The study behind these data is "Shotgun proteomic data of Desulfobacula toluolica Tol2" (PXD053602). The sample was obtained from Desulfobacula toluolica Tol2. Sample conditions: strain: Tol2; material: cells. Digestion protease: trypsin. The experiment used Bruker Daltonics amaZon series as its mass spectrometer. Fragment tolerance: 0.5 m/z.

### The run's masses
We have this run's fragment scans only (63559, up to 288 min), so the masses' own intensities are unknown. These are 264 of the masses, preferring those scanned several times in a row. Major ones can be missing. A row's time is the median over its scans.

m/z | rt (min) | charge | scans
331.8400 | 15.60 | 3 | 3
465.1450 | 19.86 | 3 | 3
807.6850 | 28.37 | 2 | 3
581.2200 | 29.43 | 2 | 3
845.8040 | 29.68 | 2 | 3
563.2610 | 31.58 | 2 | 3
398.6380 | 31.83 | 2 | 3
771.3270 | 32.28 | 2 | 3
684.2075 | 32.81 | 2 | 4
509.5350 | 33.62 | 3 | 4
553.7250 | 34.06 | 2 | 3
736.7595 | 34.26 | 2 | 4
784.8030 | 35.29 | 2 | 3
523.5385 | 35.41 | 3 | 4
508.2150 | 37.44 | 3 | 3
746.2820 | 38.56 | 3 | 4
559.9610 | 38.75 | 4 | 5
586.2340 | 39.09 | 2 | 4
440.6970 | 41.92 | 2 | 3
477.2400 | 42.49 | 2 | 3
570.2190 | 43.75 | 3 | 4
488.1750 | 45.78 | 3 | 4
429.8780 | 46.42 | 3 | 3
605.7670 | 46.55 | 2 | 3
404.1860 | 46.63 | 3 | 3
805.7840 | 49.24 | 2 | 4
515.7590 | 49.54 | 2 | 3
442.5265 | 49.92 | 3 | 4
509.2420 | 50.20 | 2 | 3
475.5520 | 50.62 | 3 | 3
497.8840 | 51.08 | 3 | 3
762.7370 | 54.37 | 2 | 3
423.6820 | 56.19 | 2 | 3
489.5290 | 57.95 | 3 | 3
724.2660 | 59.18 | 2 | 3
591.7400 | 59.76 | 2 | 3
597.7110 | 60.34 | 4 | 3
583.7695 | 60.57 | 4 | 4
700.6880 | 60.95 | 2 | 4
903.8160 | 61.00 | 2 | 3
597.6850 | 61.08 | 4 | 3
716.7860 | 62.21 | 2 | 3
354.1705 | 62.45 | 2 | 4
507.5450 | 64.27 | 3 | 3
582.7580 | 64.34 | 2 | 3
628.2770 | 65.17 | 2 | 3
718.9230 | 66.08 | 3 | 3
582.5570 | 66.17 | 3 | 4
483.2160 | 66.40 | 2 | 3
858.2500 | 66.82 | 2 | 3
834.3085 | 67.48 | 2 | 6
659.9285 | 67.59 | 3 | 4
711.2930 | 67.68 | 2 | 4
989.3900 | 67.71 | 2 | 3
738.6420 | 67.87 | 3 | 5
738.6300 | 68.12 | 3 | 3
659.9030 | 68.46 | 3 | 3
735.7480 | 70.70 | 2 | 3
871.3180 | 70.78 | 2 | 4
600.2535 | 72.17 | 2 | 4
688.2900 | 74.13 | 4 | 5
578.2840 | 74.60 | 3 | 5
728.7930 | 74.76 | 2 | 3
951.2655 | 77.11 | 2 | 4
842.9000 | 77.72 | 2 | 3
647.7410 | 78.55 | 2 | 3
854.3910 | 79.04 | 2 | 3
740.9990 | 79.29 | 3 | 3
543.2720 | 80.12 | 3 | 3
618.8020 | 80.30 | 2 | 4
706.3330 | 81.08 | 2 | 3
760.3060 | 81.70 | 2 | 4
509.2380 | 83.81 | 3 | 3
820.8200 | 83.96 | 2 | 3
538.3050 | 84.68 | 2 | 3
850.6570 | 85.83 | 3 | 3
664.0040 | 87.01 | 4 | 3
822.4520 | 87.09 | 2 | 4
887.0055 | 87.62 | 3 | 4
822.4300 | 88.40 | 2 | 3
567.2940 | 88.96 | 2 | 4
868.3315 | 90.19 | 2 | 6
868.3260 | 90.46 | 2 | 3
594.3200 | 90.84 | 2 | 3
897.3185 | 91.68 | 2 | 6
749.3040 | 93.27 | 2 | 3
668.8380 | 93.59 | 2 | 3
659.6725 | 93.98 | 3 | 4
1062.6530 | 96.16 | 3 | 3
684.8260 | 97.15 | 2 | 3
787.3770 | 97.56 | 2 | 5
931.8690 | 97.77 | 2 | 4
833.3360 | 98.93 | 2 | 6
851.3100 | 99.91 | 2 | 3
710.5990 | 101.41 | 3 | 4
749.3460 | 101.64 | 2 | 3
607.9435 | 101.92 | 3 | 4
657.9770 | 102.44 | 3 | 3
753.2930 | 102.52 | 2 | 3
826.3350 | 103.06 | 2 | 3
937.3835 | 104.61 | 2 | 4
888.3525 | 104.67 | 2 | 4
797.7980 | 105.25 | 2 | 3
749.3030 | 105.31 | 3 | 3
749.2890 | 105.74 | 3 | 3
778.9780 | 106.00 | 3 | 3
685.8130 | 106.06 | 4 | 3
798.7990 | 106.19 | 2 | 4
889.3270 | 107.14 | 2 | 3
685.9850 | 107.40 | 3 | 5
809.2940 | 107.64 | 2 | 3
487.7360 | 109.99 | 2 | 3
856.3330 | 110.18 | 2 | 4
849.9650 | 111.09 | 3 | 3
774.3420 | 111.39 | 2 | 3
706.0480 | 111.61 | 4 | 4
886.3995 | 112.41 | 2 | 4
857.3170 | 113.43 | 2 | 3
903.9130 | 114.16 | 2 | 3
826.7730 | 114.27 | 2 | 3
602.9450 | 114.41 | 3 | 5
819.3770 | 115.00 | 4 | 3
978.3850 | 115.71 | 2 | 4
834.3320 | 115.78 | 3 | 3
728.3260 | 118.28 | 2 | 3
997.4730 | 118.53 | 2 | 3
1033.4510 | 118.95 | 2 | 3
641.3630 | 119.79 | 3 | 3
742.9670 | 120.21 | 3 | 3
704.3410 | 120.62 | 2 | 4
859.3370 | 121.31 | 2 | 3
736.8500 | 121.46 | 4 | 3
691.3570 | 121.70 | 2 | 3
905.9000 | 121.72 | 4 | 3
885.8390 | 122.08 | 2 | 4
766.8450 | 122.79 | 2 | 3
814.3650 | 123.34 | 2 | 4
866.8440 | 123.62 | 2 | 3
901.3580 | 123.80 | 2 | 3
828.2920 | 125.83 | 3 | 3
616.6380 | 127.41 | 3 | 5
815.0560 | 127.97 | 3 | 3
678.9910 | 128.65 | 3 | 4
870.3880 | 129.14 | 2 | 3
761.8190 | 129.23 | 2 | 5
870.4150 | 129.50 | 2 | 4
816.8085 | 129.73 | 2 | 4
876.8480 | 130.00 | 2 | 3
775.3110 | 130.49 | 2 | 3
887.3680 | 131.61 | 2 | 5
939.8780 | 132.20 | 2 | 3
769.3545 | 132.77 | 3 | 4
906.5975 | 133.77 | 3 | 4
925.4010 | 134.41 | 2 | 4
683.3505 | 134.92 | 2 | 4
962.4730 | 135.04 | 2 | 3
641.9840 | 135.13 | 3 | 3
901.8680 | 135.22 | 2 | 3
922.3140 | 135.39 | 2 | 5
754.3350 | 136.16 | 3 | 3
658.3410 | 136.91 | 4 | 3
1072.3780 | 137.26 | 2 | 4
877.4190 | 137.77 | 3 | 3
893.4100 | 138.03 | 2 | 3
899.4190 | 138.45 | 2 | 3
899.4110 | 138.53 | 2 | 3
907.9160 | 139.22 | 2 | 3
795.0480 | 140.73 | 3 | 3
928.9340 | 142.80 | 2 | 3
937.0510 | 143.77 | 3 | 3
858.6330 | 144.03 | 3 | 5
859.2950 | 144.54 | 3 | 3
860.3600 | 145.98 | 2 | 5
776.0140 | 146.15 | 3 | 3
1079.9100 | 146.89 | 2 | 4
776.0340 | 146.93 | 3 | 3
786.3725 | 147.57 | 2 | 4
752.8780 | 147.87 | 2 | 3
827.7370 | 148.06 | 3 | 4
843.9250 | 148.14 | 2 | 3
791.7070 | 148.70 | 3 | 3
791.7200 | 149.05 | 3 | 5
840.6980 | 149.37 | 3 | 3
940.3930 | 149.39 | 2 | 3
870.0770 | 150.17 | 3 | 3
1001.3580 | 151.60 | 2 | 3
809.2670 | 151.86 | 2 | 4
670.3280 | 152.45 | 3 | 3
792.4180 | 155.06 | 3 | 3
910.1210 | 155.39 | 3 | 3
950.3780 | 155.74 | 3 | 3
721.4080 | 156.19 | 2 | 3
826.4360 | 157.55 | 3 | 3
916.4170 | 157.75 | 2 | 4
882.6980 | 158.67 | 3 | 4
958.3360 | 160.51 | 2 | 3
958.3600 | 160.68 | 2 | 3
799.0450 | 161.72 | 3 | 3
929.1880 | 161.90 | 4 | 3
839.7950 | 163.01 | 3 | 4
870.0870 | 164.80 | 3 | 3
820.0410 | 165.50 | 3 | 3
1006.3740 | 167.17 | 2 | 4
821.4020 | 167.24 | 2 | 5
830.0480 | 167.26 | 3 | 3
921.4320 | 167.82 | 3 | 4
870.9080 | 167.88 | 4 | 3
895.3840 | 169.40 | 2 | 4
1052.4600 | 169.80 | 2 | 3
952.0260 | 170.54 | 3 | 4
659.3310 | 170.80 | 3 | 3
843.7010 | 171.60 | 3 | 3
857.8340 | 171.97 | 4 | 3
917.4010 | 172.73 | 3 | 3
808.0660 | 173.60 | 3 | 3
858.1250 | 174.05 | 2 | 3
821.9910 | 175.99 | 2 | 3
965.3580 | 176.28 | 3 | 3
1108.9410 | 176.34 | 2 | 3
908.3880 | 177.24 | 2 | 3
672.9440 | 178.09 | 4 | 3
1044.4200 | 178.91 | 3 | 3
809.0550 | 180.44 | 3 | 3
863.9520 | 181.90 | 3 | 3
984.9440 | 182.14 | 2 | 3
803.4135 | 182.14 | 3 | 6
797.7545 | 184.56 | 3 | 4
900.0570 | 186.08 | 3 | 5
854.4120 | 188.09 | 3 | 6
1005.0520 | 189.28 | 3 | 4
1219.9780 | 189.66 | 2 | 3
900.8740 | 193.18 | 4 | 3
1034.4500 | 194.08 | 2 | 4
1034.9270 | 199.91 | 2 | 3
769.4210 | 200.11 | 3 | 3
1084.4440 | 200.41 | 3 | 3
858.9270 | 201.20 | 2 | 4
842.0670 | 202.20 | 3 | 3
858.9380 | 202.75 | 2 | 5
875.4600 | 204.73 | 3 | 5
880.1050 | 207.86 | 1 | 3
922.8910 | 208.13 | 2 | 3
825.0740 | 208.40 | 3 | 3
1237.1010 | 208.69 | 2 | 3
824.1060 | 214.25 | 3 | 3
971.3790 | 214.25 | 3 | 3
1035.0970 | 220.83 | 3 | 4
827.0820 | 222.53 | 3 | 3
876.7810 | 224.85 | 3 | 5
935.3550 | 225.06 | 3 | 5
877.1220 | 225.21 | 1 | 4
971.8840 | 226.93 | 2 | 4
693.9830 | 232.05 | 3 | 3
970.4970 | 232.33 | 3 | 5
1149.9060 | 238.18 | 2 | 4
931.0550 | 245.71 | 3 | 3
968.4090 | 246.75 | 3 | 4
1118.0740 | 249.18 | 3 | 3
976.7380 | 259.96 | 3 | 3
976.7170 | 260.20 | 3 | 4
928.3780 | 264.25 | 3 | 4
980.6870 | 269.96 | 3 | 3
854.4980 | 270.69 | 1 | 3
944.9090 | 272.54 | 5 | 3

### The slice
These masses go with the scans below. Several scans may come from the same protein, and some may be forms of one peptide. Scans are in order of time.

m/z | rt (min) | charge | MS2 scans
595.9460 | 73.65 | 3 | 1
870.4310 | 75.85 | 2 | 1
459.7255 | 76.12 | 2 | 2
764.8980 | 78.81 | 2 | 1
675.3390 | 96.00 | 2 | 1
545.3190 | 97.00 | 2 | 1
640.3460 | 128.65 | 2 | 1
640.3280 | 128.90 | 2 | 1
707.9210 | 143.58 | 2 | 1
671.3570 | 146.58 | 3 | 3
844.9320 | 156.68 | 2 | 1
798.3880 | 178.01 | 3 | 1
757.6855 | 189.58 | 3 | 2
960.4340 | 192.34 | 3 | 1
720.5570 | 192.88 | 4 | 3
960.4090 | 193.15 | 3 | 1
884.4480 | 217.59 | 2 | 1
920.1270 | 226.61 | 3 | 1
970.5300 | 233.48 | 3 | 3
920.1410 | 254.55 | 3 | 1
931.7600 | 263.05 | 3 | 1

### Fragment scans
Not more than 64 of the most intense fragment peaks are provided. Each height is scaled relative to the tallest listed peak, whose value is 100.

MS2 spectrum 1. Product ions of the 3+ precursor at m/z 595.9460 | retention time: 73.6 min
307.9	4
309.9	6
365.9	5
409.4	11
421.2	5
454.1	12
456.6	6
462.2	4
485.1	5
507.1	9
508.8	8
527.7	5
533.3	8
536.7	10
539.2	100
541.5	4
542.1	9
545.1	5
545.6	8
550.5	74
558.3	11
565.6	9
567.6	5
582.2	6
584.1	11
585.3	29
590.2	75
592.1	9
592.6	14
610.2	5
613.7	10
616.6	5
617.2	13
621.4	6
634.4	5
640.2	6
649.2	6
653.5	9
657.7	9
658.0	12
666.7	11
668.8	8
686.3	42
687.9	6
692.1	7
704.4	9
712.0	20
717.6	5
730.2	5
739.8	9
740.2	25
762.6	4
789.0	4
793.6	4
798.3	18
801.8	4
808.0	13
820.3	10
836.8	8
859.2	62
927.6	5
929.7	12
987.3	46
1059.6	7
Candidate peptides: {"IGHGDHLEQLTMFC(cam)K": "99%"}
From: PyrH: uridylate kinase (Uridine monophosphate kinase) (pyrH, K0NBW4)
Marked peaks: 365.9 b_7++, 454.1 y_3, 462.2 b_5-H2O, 539.2 y_13+++, 550.5 b_10++, 558.3 y_14+++, 585.3 y_4 or y_9++, 590.2 p-H2O+++, 617.2 b_6, 658.0 b_12-H2O++, 666.7 b_12++, 686.3 y_5, 730.2 b_7, 739.8 y_12++, 820.3 b_14++, 836.8 y_14++, 859.2 b_8, 927.6 y_7, 987.3 b_9

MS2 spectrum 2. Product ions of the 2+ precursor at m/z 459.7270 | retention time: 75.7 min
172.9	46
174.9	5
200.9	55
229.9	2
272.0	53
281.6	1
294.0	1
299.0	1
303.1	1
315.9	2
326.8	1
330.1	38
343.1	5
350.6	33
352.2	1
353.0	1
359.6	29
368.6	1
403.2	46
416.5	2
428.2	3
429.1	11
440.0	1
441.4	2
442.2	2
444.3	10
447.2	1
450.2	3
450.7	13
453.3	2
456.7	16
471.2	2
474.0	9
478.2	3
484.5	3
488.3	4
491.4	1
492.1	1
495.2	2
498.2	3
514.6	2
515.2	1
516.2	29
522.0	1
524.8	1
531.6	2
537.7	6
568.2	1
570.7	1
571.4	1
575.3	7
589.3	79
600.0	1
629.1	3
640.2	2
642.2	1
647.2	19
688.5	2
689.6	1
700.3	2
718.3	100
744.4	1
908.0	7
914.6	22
Candidate peptides: {"SLEWMPR": "95%"}
From: 6-oxocyclohex-1-ene-1-carbonyl-CoA hydratase (oah, K0NCL4)
Marked peaks: 172.9 a_2, 174.9 y_1, 200.9 b_2, 272.0 y_2, 330.1 b_3, 359.6 y_5++, 403.2 y_3, 450.7 p-H2O++, 488.3 a_4, 498.2 b_4-H2O, 516.2 b_4, 589.3 y_4, 629.1 b_5-H2O, 647.2 b_5, 718.3 y_5

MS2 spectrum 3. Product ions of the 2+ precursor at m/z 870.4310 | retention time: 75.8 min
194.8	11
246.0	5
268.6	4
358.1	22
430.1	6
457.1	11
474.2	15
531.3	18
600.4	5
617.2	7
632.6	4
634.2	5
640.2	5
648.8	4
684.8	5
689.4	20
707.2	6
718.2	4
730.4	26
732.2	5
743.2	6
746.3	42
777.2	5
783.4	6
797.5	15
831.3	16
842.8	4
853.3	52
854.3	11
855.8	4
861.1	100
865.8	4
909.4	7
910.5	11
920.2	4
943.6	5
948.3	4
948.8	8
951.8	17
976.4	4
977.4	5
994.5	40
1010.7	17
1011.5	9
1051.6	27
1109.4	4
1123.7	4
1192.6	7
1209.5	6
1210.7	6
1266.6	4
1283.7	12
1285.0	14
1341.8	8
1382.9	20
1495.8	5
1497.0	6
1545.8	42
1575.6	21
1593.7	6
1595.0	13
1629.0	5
Candidate peptides: {"GHYVC(cam)ITYGGTGDLVK": "99%"}
From: Small ribosomal subunit protein bS6 (rpsF, K0NKH6)
Marked peaks: 246.0 y_2, 358.1 b_3, 457.1 b_4, 474.2 y_4, 531.3 y_5, 617.2 b_5, 632.6 y_6, 689.4 y_7, 730.4 b_6, 746.3 y_8, 797.5 b_15++, 831.3 b_7, 861.1 p-H2O++, 909.4 y_9, 976.4 b_8-H2O, 994.5 b_8, 1010.7 y_10, 1011.5 y_10 iso1, 1051.6 b_9, 1123.7 y_11, 1209.5 b_11, 1283.7 y_12, 1382.9 y_13, 1545.8 y_14, 1575.6 b_15-H2O, 1593.7 b_15

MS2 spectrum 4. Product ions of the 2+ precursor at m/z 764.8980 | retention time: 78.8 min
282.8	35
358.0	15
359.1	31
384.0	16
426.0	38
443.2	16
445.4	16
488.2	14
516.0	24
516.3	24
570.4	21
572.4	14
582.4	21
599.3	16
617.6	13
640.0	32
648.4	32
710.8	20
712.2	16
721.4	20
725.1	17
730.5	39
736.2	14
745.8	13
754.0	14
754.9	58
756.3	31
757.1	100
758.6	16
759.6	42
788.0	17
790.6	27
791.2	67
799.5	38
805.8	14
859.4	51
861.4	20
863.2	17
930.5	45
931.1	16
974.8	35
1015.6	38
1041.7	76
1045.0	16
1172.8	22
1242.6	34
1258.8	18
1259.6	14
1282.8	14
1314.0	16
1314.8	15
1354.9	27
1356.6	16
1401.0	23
Candidate peptides: {"KSAAQLAELEEIAR": "99%"}
From: Suppressor of sigma54-dependent transcription (TOL2_C09430, K0NE63)
Marked peaks: 359.1 y_3, 488.2 y_4, 582.4 b_6-NH3, 599.3 b_6 or y_5-H2O, 617.6 y_5, 730.5 y_6, 756.3 p-H2O++, 799.5 b_8, 859.4 y_7, 930.5 y_8, 1041.7 b_10, 1242.6 y_11, 1314.0 y_12, 1354.9 b_13, 1401.0 y_13

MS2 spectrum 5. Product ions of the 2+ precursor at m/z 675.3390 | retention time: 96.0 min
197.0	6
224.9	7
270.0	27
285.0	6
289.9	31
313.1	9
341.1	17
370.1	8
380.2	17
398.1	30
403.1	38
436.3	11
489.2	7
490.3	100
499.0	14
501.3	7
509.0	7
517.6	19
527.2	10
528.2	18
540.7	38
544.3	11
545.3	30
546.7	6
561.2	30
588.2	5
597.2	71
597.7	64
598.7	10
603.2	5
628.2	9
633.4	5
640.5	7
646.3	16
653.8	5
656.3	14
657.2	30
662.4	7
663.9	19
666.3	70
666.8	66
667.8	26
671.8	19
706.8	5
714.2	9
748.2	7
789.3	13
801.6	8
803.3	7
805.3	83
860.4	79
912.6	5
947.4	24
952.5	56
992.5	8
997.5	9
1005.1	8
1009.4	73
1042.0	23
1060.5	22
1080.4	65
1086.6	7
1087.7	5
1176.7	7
Candidate peptides: {"GVIAGFEN(deam)ASLDR": "99%"}
From: 6-oxocyclohex-1-ene-1-carbonyl-CoA hydratase (oah, K0NCL4)
Marked peaks: 270.0 b_3, 289.9 y_2, 313.1 a_4, 341.1 b_4, 370.1 a_5, 380.2 b_5-H2O, 398.1 b_5, 403.1 y_3, 490.3 y_4, 527.2 b_6-H2O, 540.7 y_10++, 545.3 b_6, 561.2 y_5, 597.2 y_11++, 646.3 a_7, 656.3 b_7-H2O, 666.3 p-H2O++, 789.3 b_8, 805.3 y_7, 860.4 b_9, 947.4 b_10, 952.5 y_8, 992.5 y_9-NH3, 1009.4 y_9, 1060.5 b_11, 1080.4 y_10

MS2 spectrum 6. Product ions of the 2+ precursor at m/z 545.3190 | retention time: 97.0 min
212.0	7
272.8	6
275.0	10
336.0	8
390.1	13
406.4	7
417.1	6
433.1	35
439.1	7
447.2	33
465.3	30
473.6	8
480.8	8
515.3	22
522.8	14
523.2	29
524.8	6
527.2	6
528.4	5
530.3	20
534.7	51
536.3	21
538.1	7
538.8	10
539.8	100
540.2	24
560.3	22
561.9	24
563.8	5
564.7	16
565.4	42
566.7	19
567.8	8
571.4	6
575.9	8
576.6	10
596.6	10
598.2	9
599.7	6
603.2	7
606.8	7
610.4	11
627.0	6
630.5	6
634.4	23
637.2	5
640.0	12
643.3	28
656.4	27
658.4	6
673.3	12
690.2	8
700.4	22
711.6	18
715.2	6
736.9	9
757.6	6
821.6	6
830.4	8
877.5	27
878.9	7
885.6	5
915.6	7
Candidate peptides: {"VIGFIIGGASR": "99%"}
From: BamK: predicted GCN5-related N-acetyltransferase, associated with benzoate catabolic cluster (bamK, K0NCX6)
Marked peaks: 390.1 y_4, 417.1 b_4, 447.2 y_5, 530.3 b_5, 536.3 p-H2O++, 560.3 y_6, 643.3 b_6, 656.4 y_7-NH3, 673.3 y_7, 700.4 b_7, 877.5 y_9, 915.6 b_10

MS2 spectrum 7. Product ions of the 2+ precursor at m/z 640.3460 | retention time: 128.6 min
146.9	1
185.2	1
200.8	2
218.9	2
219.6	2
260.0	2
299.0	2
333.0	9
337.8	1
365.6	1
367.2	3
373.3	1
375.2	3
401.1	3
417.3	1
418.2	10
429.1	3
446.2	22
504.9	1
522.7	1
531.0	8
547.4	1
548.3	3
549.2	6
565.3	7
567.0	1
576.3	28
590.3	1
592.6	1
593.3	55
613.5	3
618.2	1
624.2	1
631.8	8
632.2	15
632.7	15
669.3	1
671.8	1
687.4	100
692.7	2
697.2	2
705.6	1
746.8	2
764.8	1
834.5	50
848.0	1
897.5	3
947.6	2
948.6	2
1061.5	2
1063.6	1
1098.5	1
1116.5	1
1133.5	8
Candidate peptides: {"FANLFPGC(cam)LIK": "99%"}
From: 6-oxocyclohex-1-ene-1-carbonyl-CoA hydratase (oah, K0NCL4)
Marked peaks: 333.0 b_3, 373.3 y_3, 418.2 a_4, 429.1 b_4-NH3, 446.2 b_4, 565.3 a_5, 576.3 b_5-NH3, 593.3 b_5, 632.2 p-NH3++, 687.4 y_6, 834.5 y_7, 947.6 y_8, 948.6 y_8 iso1, 1133.5 b_10

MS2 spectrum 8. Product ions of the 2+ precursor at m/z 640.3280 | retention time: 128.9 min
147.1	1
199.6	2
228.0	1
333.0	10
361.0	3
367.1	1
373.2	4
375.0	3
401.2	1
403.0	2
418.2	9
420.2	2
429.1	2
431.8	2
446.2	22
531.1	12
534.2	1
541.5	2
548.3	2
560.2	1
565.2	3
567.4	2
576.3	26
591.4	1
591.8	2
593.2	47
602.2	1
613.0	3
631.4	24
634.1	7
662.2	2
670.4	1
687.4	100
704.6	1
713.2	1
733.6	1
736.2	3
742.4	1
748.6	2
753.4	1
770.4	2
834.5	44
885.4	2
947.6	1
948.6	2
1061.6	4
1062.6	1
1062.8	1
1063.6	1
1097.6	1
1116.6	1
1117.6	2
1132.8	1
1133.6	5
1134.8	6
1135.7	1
The same precursor as scan 7 and at about the same time. Shared peaks include scan 7's b_3, b_4, b_5, b_10, y_3, y_6 and y_7.
Candidate peptides: {"FANLFPGC(cam)LIK": "99%"}
From: 6-oxocyclohex-1-ene-1-carbonyl-CoA hydratase (oah, K0NCL4)
Marked peaks: 333.0 b_3, 373.2 y_3, 418.2 a_4 or y_7++, 429.1 b_4-NH3, 446.2 b_4, 531.1 y_9++, 576.3 b_5-NH3, 593.2 b_5, 631.4 p-H2O++, 687.4 y_6, 834.5 y_7, 1061.6 y_9, 1062.6 y_9 iso1, 1133.6 b_10

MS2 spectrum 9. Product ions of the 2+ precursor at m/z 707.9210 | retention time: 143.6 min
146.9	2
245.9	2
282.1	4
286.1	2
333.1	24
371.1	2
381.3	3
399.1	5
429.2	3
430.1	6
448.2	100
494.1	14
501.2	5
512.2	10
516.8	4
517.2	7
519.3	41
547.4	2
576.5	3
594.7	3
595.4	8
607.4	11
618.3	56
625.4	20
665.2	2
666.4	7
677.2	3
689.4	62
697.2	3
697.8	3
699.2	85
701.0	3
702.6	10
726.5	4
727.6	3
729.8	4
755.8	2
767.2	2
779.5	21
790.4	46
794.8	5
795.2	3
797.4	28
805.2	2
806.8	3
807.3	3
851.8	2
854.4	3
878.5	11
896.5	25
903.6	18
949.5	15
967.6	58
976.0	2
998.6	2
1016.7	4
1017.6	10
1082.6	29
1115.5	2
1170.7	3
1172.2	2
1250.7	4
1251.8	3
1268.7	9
Candidate peptides: {"ISVVLLTAVADSVK": "99%"}
From: Two component system response regulator (TOL2_C25690, K0NL74)
Marked peaks: 333.1 y_3, 381.3 b_4-H2O, 399.1 b_4, 430.1 y_4-H2O, 448.2 y_4, 501.2 y_5-H2O, 512.2 b_5, 519.3 y_5, 607.4 b_6-H2O, 618.3 y_6, 625.4 b_6, 689.4 y_7, 699.2 p-H2O++, 726.5 b_7, 779.5 b_8-H2O, 790.4 y_8, 797.4 b_8, 878.5 b_9-H2O, 896.5 b_9, 903.6 y_9, 949.5 b_10-H2O, 967.6 b_10, 998.6 y_10-H2O, 1016.7 y_10, 1082.6 b_11, 1250.7 b_13-H2O, 1251.8 b_13-H2O iso1, 1268.7 b_13

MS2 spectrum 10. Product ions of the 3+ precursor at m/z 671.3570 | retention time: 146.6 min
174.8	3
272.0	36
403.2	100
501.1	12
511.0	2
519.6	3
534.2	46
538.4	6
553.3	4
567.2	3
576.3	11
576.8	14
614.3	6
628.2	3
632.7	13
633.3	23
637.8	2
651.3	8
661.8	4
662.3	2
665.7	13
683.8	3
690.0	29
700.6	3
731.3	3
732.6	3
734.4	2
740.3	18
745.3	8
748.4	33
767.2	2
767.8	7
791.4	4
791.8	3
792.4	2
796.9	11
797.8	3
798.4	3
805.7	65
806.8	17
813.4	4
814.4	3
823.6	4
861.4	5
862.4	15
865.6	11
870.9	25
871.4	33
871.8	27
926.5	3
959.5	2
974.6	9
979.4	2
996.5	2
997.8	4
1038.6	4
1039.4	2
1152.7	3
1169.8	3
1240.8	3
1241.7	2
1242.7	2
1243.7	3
Candidate peptides: {"INEEKPDLVILDVMMPR": "99%"}
From: Two component system response regulator (TOL2_C25690, K0NL74)
Marked peaks: 272.0 y_2, 403.2 y_3, 534.2 y_4, 576.8 b_10++, 614.3 b_5, 632.7 b_11++, 633.3 y_5, 651.3 y_11++, 665.7 p-H2O+++, 740.3 b_13++, 748.4 y_6, 796.9 b_14-NH3++ or b_14-H2O++, 805.7 b_14++, 861.4 y_7, 862.4 b_15-NH3++ or b_15-H2O++, 871.4 b_15++, 974.6 y_8, 1038.6 b_9, 1039.4 b_9 iso1

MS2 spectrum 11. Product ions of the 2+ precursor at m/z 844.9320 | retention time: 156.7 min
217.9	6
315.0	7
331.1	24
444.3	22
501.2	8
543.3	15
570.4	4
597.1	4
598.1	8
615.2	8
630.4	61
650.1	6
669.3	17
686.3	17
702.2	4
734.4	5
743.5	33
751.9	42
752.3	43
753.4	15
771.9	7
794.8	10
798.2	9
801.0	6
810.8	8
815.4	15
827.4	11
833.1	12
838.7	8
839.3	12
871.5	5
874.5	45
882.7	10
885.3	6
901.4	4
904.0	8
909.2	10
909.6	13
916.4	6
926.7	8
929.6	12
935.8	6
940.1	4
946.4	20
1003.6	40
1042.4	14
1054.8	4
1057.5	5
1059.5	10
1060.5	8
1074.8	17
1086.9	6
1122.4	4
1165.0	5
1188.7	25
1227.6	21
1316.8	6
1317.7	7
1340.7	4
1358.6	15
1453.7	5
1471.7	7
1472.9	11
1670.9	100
Candidate peptides: {"VSWQNAEMLSVLLAK": "99%"}
From: PyrH: uridylate kinase (Uridine monophosphate kinase) (pyrH, K0NBW4)
Marked peaks: 331.1 y_3, 444.3 y_4, 501.2 b_4, 543.3 y_5, 597.1 b_5-H2O, 615.2 b_5, 630.4 y_6, 669.3 b_6-NH3, 686.3 b_6, 743.5 y_7, 752.3 y_13++, 815.4 b_7, 874.5 y_8, 946.4 b_8, 1003.6 y_9, 1042.4 b_9-NH3, 1057.5 y_10-NH3, 1059.5 b_9, 1060.5 b_9 iso1, 1074.8 y_10, 1188.7 y_11, 1227.6 b_11-H2O, 1316.8 y_12, 1340.7 b_12-H2O, 1358.6 b_12, 1453.7 b_13-H2O, 1471.7 b_13

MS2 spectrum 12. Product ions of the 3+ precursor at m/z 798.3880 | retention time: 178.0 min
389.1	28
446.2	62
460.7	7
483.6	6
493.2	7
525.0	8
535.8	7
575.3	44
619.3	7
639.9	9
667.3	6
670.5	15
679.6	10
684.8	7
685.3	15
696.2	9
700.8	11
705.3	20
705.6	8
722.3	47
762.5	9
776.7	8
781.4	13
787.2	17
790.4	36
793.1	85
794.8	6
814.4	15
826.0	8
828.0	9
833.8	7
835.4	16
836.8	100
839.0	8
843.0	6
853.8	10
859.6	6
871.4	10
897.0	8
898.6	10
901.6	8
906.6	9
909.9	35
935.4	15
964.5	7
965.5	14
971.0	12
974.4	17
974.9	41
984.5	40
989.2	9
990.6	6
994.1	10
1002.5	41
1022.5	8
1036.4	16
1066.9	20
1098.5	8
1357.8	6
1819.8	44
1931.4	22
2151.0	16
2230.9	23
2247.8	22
Candidate peptides: {"IEGNSSIIGLMLESNLFEGNQK": "99%"}
From: Phospho-2-dehydro-3-deoxyheptonate aldolase (aroF, K0N475)
Marked peaks: 389.1 y_3, 446.2 y_4, 575.3 y_5, 639.9 y_11++, 670.5 b_13-H2O++, 679.6 b_13++, 696.2 y_12-H2O++, 705.3 y_12++, 722.3 y_6, 781.4 y_14-H2O++, 790.4 y_14++, 814.4 b_8, 835.4 y_7, 836.8 b_16++, 871.4 b_9, 909.9 b_17++, 965.5 b_18-H2O++, 974.9 b_18++, 984.5 b_10, 990.6 y_18++, 994.1 b_19-H2O++, 1036.4 y_9, 1066.9 y_20-H2O++, 1098.5 b_11-NH3, 1357.8 b_13, 2151.0 y_20

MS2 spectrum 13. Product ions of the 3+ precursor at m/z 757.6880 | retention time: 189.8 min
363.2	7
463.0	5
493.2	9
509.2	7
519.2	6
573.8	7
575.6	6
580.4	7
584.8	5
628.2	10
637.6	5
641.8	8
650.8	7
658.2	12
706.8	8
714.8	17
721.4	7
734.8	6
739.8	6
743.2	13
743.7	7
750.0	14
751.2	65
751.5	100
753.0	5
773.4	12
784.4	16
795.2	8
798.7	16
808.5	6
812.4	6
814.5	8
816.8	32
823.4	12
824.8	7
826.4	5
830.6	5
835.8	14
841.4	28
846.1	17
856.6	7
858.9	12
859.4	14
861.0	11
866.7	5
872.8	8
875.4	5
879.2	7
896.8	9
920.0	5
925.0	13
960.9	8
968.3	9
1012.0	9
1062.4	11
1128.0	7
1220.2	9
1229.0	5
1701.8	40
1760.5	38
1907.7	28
Candidate peptides: {"HWLAANMSGEAFLGFGAFNTK with an M+2 precursor": "99%"}
From: 6-oxocyclohex-1-ene-1-carbonyl-CoA hydratase (oah, K0NCL4)
Marked peaks: 509.2 y_4, 575.6 b_11-H2O++, 580.4 y_5, 584.8 b_11++, 658.2 b_12++, 743.2 b_14++, 751.2 p-H2O+++, 784.4 y_7, 816.8 b_15++, 823.4 y_8-H2O, 841.4 y_8, 846.1 y_16++, 968.3 b_9, 1012.0 b_19++, 1062.4 b_20++, 1760.5 b_17, 1907.7 b_18

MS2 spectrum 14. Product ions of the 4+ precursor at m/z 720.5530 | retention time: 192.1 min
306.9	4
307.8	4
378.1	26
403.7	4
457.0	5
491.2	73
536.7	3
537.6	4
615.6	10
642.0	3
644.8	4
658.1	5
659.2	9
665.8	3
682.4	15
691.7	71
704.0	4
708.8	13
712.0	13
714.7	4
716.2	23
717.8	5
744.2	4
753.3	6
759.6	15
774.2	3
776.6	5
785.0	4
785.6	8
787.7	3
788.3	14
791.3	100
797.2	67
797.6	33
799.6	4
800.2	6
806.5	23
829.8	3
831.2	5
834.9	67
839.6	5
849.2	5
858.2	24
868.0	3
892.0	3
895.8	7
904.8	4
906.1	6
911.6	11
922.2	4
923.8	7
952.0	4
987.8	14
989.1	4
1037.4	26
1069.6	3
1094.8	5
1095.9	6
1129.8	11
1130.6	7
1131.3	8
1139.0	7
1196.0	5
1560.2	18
Candidate peptides: {"RC(cam)DEYGQYMELFNHMVDSILAC(cam)K": "99%"}
From: 6-oxocyclohex-1-ene-1-carbonyl-CoA hydratase (oah, K0NCL4)
Marked peaks: 378.1 y_3, 403.7 y_7++, 491.2 y_4, 536.7 b_8++, 615.6 b_14+++, 659.2 b_15+++, 691.7 y_6, 708.8 y_12-H2O++, 716.2 p-H2O++++, 717.8 y_12++, 759.6 b_18+++, 797.2 b_12++ or b_19+++, 806.5 y_7, 834.9 b_20+++, 987.8 b_15++, 1037.4 b_16++, 1069.6 y_18-H2O++, 1129.8 b_18-H2O++ or b_18-NH3++

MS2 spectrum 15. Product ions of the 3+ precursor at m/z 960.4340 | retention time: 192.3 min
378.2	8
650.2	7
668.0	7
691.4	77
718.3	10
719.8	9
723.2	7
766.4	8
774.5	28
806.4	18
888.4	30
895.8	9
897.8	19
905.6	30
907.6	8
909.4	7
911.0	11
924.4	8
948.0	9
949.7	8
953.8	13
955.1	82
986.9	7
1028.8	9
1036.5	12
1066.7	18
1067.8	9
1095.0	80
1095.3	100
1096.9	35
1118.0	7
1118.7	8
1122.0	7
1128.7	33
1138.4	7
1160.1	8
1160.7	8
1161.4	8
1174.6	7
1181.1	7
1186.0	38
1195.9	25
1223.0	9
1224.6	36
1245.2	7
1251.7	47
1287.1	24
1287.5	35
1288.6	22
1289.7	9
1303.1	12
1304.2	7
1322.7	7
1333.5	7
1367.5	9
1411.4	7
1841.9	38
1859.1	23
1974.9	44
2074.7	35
The same neutral mass as scan 14, in a different charge state and at about the same time. Recurring here: scan 14's y_3, y_6, y_7 and y_12++.
Candidate peptides: {"RC(cam)DEYGQYMELFNHMVDSILAC(cam)K": "99%"}
From: 6-oxocyclohex-1-ene-1-carbonyl-CoA hydratase (oah, K0NCL4)
Marked peaks: 378.2 y_3, 691.4 y_6, 718.3 y_12++, 723.2 b_11++, 774.5 y_13++, 806.4 y_7, 888.4 y_8-NH3, 895.8 y_15-H2O++ or y_15-NH3++, 905.6 y_8, 909.4 b_7, 1028.8 b_16-H2O++ or b_16-NH3++, 1036.5 y_9, 1095.3 b_17++, 1138.4 b_18++, 1160.1 y_19++, 1186.0 b_19-H2O++, 1224.6 y_20++, 1251.7 b_20++, 1287.1 b_21++, 1287.5 y_11, 1288.6 y_11 iso1, 1367.5 b_22++, 1974.9 b_15

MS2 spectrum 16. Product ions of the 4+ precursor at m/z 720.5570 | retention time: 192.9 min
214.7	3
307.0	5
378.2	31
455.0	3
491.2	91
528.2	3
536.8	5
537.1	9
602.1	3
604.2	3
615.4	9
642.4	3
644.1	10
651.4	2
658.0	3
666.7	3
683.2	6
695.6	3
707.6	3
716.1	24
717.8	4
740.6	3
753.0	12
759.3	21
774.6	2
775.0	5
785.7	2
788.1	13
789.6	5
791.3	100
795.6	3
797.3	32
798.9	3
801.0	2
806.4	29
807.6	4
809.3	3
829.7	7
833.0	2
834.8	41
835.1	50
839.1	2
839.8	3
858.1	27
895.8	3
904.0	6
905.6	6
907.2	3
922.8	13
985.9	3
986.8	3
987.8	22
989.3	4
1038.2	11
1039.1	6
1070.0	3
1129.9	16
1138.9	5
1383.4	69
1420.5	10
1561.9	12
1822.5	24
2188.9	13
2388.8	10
The same precursor as scan 14. The peaks in common include scan 14's b_14+++, b_15++, b_18+++, b_20+++, y_3, y_4, y_7 and y_12++.
Candidate peptides: {"RC(cam)DEYGQYMELFNHMVDSILAC(cam)K": "99%"}
From: 6-oxocyclohex-1-ene-1-carbonyl-CoA hydratase (oah, K0NCL4)
Marked peaks: 307.0 y_2, 378.2 y_3, 491.2 y_4, 537.1 b_8++, 615.4 b_14+++, 644.1 y_11++, 666.7 b_10++, 716.1 p-H2O++++, 717.8 y_12++, 759.3 b_18+++, 774.6 y_13++, 788.1 b_12-H2O++ or b_12-NH3++, 797.3 b_12++ or b_19+++, 806.4 y_7, 835.1 b_20+++, 839.1 y_14++, 922.8 b_14++, 985.9 y_16++, 987.8 b_15++, 1129.9 b_18-NH3++ or b_18-H2O++, 2188.9 b_17

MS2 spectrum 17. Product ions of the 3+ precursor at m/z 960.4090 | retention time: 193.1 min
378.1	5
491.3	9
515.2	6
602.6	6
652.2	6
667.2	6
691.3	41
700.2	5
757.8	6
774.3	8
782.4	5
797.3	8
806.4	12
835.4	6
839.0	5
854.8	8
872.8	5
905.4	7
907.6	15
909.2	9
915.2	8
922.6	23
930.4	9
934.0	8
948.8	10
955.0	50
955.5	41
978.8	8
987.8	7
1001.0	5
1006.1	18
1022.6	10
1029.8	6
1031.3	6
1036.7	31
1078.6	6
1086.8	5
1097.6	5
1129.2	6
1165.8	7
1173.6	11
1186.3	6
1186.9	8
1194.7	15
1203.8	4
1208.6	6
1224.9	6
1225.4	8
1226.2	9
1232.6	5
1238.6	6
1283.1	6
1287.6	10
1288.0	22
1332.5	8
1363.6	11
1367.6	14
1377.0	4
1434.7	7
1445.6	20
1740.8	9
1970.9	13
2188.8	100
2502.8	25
Same neutral mass as scan 16, in a different charge state and at about the same time. The peaks in common include scan 16's b_14++, b_15++, b_17, y_3, y_4, y_7, y_13++ and y_14++.
Candidate peptides: {"RC(cam)DEYGQYMELFNHMVDSILAC(cam)K": "99%"}
From: 6-oxocyclohex-1-ene-1-carbonyl-CoA hydratase (oah, K0NCL4)
Marked peaks: 378.1 y_3, 491.3 y_4, 667.2 b_10++, 691.3 y_6, 774.3 y_13++, 797.3 b_12++ or b_19+++, 806.4 y_7, 839.0 y_14++, 905.4 y_8, 909.2 b_7, 922.6 b_14++, 978.8 b_15-H2O++, 987.8 b_15++, 1036.7 y_9, 1078.6 y_18++, 1173.6 y_10, 1194.7 b_19++, 1287.6 y_11, 1332.5 b_10, 1367.6 b_22++, 1434.7 y_12, 1445.6 b_11, 1970.9 y_16, 2188.8 b_17

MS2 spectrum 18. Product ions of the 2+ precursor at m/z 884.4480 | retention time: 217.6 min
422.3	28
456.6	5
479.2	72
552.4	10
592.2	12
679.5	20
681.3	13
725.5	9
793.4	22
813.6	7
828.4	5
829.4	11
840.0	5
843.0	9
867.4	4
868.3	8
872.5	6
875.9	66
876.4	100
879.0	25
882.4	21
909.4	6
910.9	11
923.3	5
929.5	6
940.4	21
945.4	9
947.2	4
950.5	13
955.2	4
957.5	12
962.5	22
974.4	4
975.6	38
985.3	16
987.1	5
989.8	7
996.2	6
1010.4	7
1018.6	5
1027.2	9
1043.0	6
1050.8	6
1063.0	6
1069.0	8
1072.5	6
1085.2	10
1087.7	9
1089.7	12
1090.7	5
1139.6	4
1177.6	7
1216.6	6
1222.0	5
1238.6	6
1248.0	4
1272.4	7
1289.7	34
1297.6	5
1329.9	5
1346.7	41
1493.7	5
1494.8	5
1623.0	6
Candidate peptides: {"DPLLLEFFNSLGFQK": "99%"}
From: BamK: predicted GCN5-related N-acetyltransferase, associated with benzoate catabolic cluster (bamK, K0NCX6)
Marked peaks: 422.3 y_3, 479.2 y_4, 552.4 b_5, 592.2 y_5, 679.5 y_6, 681.3 b_6, 793.4 y_7, 828.4 b_7, 875.9 p-H2O++, 876.4 p-NH3++, 940.4 y_8, 957.5 b_8-H2O, 975.6 b_8, 1072.5 b_9-NH3, 1087.7 y_9, 1089.7 b_9, 1090.7 b_9 iso1, 1216.6 y_10, 1289.7 b_11, 1346.7 b_12, 1493.7 b_13, 1494.8 b_13 iso1

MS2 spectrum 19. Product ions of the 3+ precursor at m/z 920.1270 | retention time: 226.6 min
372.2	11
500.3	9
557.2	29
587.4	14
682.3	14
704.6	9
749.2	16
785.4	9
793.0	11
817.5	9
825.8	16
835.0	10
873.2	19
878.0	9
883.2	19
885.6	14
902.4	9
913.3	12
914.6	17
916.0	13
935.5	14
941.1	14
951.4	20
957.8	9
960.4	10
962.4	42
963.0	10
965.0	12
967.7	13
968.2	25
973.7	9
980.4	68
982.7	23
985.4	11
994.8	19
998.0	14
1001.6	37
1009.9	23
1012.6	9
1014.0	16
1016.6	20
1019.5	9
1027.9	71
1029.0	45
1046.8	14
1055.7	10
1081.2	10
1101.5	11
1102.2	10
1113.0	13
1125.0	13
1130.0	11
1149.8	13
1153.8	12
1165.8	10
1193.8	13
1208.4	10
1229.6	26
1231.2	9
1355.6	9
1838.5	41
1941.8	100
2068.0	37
Candidate peptides: {"VAGGQEIGLAC(cam)DIAISSDLAIFGQAGPK": "90%"}
From: 6-oxocyclohex-1-ene-1-carbonyl-CoA hydratase (oah, K0NCL4)
Marked peaks: 372.2 y_4, 500.3 y_5, 557.2 y_6, 785.4 y_16-H2O++, 817.5 y_8, 962.4 b_20-H2O++, 967.7 y_19++, 1001.6 y_10, 1027.9 b_21++, 1101.5 b_22++, 1130.0 b_23++, 1229.6 b_25++, 1355.6 b_14, 1941.8 b_20

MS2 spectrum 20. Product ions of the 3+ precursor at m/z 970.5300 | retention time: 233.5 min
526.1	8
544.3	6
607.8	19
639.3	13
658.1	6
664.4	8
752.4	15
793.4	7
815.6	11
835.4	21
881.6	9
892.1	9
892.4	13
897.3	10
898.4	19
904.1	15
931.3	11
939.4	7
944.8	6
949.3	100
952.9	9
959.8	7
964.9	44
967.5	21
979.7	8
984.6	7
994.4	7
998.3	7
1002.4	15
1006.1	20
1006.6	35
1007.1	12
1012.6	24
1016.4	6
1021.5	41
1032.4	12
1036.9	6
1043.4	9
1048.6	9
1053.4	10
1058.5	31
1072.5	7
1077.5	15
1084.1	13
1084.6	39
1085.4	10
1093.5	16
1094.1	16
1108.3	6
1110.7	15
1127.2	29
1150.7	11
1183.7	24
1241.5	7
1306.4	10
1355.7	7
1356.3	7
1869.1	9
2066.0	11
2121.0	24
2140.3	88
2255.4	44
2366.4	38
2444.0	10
Candidate peptides: {"ISVDELIELDLDDLIIERPILTMLK": "90%"}
From: PyrH: uridylate kinase (Uridine monophosphate kinase) (pyrH, K0NBW4)
Marked peaks: 526.1 b_5-H2O, 544.3 b_5, 607.8 y_10++, 639.3 b_6-H2O, 664.4 y_11++, 752.4 b_7-H2O, 815.6 y_7, 835.4 y_14++, 881.6 b_8-H2O, 892.4 y_15++, 904.1 y_23+++, 949.3 y_16++, 964.9 p-H2O+++, 984.6 a_9, 994.4 b_9-H2O, 1006.6 y_17++, 1012.6 b_9, 1127.2 y_19++, 1183.7 y_20++, 1355.7 b_12, 2140.3 y_18, 2366.4 y_20

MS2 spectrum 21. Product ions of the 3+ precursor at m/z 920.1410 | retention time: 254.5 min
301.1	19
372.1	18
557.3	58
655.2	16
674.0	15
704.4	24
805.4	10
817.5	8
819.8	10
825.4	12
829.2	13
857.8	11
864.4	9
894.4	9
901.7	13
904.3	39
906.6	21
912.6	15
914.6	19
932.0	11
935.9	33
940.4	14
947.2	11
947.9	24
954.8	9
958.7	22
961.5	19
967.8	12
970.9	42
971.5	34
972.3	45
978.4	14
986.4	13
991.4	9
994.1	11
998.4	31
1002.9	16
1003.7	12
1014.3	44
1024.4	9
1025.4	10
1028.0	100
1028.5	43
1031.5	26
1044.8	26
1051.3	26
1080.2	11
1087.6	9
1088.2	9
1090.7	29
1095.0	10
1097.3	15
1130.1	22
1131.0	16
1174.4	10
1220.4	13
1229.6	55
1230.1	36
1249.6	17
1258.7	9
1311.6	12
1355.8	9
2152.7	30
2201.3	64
The same precursor as scan 19, but 28 min later. Recurring here: scan 19's b_14, b_21++, b_23++, b_25++, y_4, y_6, y_8 and y_19++.
Candidate peptides: {"VAGGQEIGLAC(cam)DIAISSDLAIFGQAGPK": "90%"}
From: 6-oxocyclohex-1-ene-1-carbonyl-CoA hydratase (oah, K0NCL4)
Marked peaks: 301.1 y_3, 372.1 y_4, 557.3 y_6, 655.2 b_7, 704.4 y_7, 817.5 y_8, 825.4 b_9, 932.0 y_18++, 935.9 b_19++, 967.8 y_19++, 971.5 b_20++, 1024.4 y_20++, 1028.0 b_21++, 1130.1 b_23++, 1229.6 b_25++, 1355.8 b_14

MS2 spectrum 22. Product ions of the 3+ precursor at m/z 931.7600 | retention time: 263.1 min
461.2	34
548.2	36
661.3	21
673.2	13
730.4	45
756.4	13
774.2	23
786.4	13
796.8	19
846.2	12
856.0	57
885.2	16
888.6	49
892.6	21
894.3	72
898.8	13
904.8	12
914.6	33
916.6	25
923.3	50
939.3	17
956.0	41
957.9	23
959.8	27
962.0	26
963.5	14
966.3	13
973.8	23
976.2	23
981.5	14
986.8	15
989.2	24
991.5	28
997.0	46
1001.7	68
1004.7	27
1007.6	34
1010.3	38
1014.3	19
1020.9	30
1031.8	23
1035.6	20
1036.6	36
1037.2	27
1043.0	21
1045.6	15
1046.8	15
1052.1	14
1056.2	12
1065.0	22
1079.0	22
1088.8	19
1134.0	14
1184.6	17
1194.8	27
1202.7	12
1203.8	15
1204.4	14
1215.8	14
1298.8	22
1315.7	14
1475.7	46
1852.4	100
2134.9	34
Candidate peptides: none found

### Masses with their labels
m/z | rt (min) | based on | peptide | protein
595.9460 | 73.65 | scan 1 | IGHGDHLEQLTMFC(cam)K | pyrH
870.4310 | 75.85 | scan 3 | GHYVC(cam)ITYGGTGDLVK | rpsF
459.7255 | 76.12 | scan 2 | SLEWMPR | oah
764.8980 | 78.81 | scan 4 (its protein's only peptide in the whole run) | KSAAQLAELEEIAR | Suppressor of sigma54-dependent transcription (K0NE63) (rests on one peptide)
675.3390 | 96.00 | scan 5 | GVIAGFEN(deam)ASLDR | oah
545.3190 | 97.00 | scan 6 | VIGFIIGGASR | bamK
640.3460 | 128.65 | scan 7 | FANLFPGC(cam)LIK | oah
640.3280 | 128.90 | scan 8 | FANLFPGC(cam)LIK | oah
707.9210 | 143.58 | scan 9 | ISVVLLTAVADSVK | Two component system response regulator (K0NL74)
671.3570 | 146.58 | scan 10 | INEEKPDLVILDVMMPR | Two component system response regulator (K0NL74)
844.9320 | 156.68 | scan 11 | VSWQNAEMLSVLLAK | pyrH
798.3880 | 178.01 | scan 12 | IEGNSSIIGLMLESNLFEGNQK | aroF
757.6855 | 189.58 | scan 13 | HWLAANMSGEAFLGFGAFNTK with an M+2 precursor | oah
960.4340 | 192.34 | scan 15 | RC(cam)DEYGQYMELFNHMVDSILAC(cam)K | oah
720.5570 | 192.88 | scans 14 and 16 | RC(cam)DEYGQYMELFNHMVDSILAC(cam)K | oah
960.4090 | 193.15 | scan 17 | RC(cam)DEYGQYMELFNHMVDSILAC(cam)K | oah
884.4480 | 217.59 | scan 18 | DPLLLEFFNSLGFQK | bamK
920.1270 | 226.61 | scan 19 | VAGGQEIGLAC(cam)DIAISSDLAIFGQAGPK | oah
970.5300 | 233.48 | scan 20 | ISVDELIELDLDDLIIERPILTMLK | pyrH
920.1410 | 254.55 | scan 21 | VAGGQEIGLAC(cam)DIAISSDLAIFGQAGPK | oah
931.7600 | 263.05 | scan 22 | unlabelled | -

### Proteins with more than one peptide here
- Scans 1, 11 and 20: 3 peptides of PyrH: uridylate kinase (Uridine monophosphate kinase) (pyrH, K0NBW4). These scans cover residues 113-127, 133-147 and 223-247 of its 282 residues.
- Scans 2, 5, 7, 8, 13, 14, 15, 16, 17, 19 and 21: 6 peptides of 6-oxocyclohex-1-ene-1-carbonyl-CoA hydratase (oah, K0NCL4). These scans cover residues 2-8, 71-83, 114-136, 148-175, 289-299 and 321-341 of its 378 residues.
- Scans 6 and 18: 2 peptides of BamK: predicted GCN5-related N-acetyltransferase, associated with benzoate catabolic cluster (bamK, K0NCX6). These scans cover residues 62-72 and 126-140 of its 150 residues.
- Scans 9 and 10: 2 peptides of Two component system response regulator (TOL2_C25690, K0NL74). These scans cover residues 44-60 and 79-92 of its 129 residues.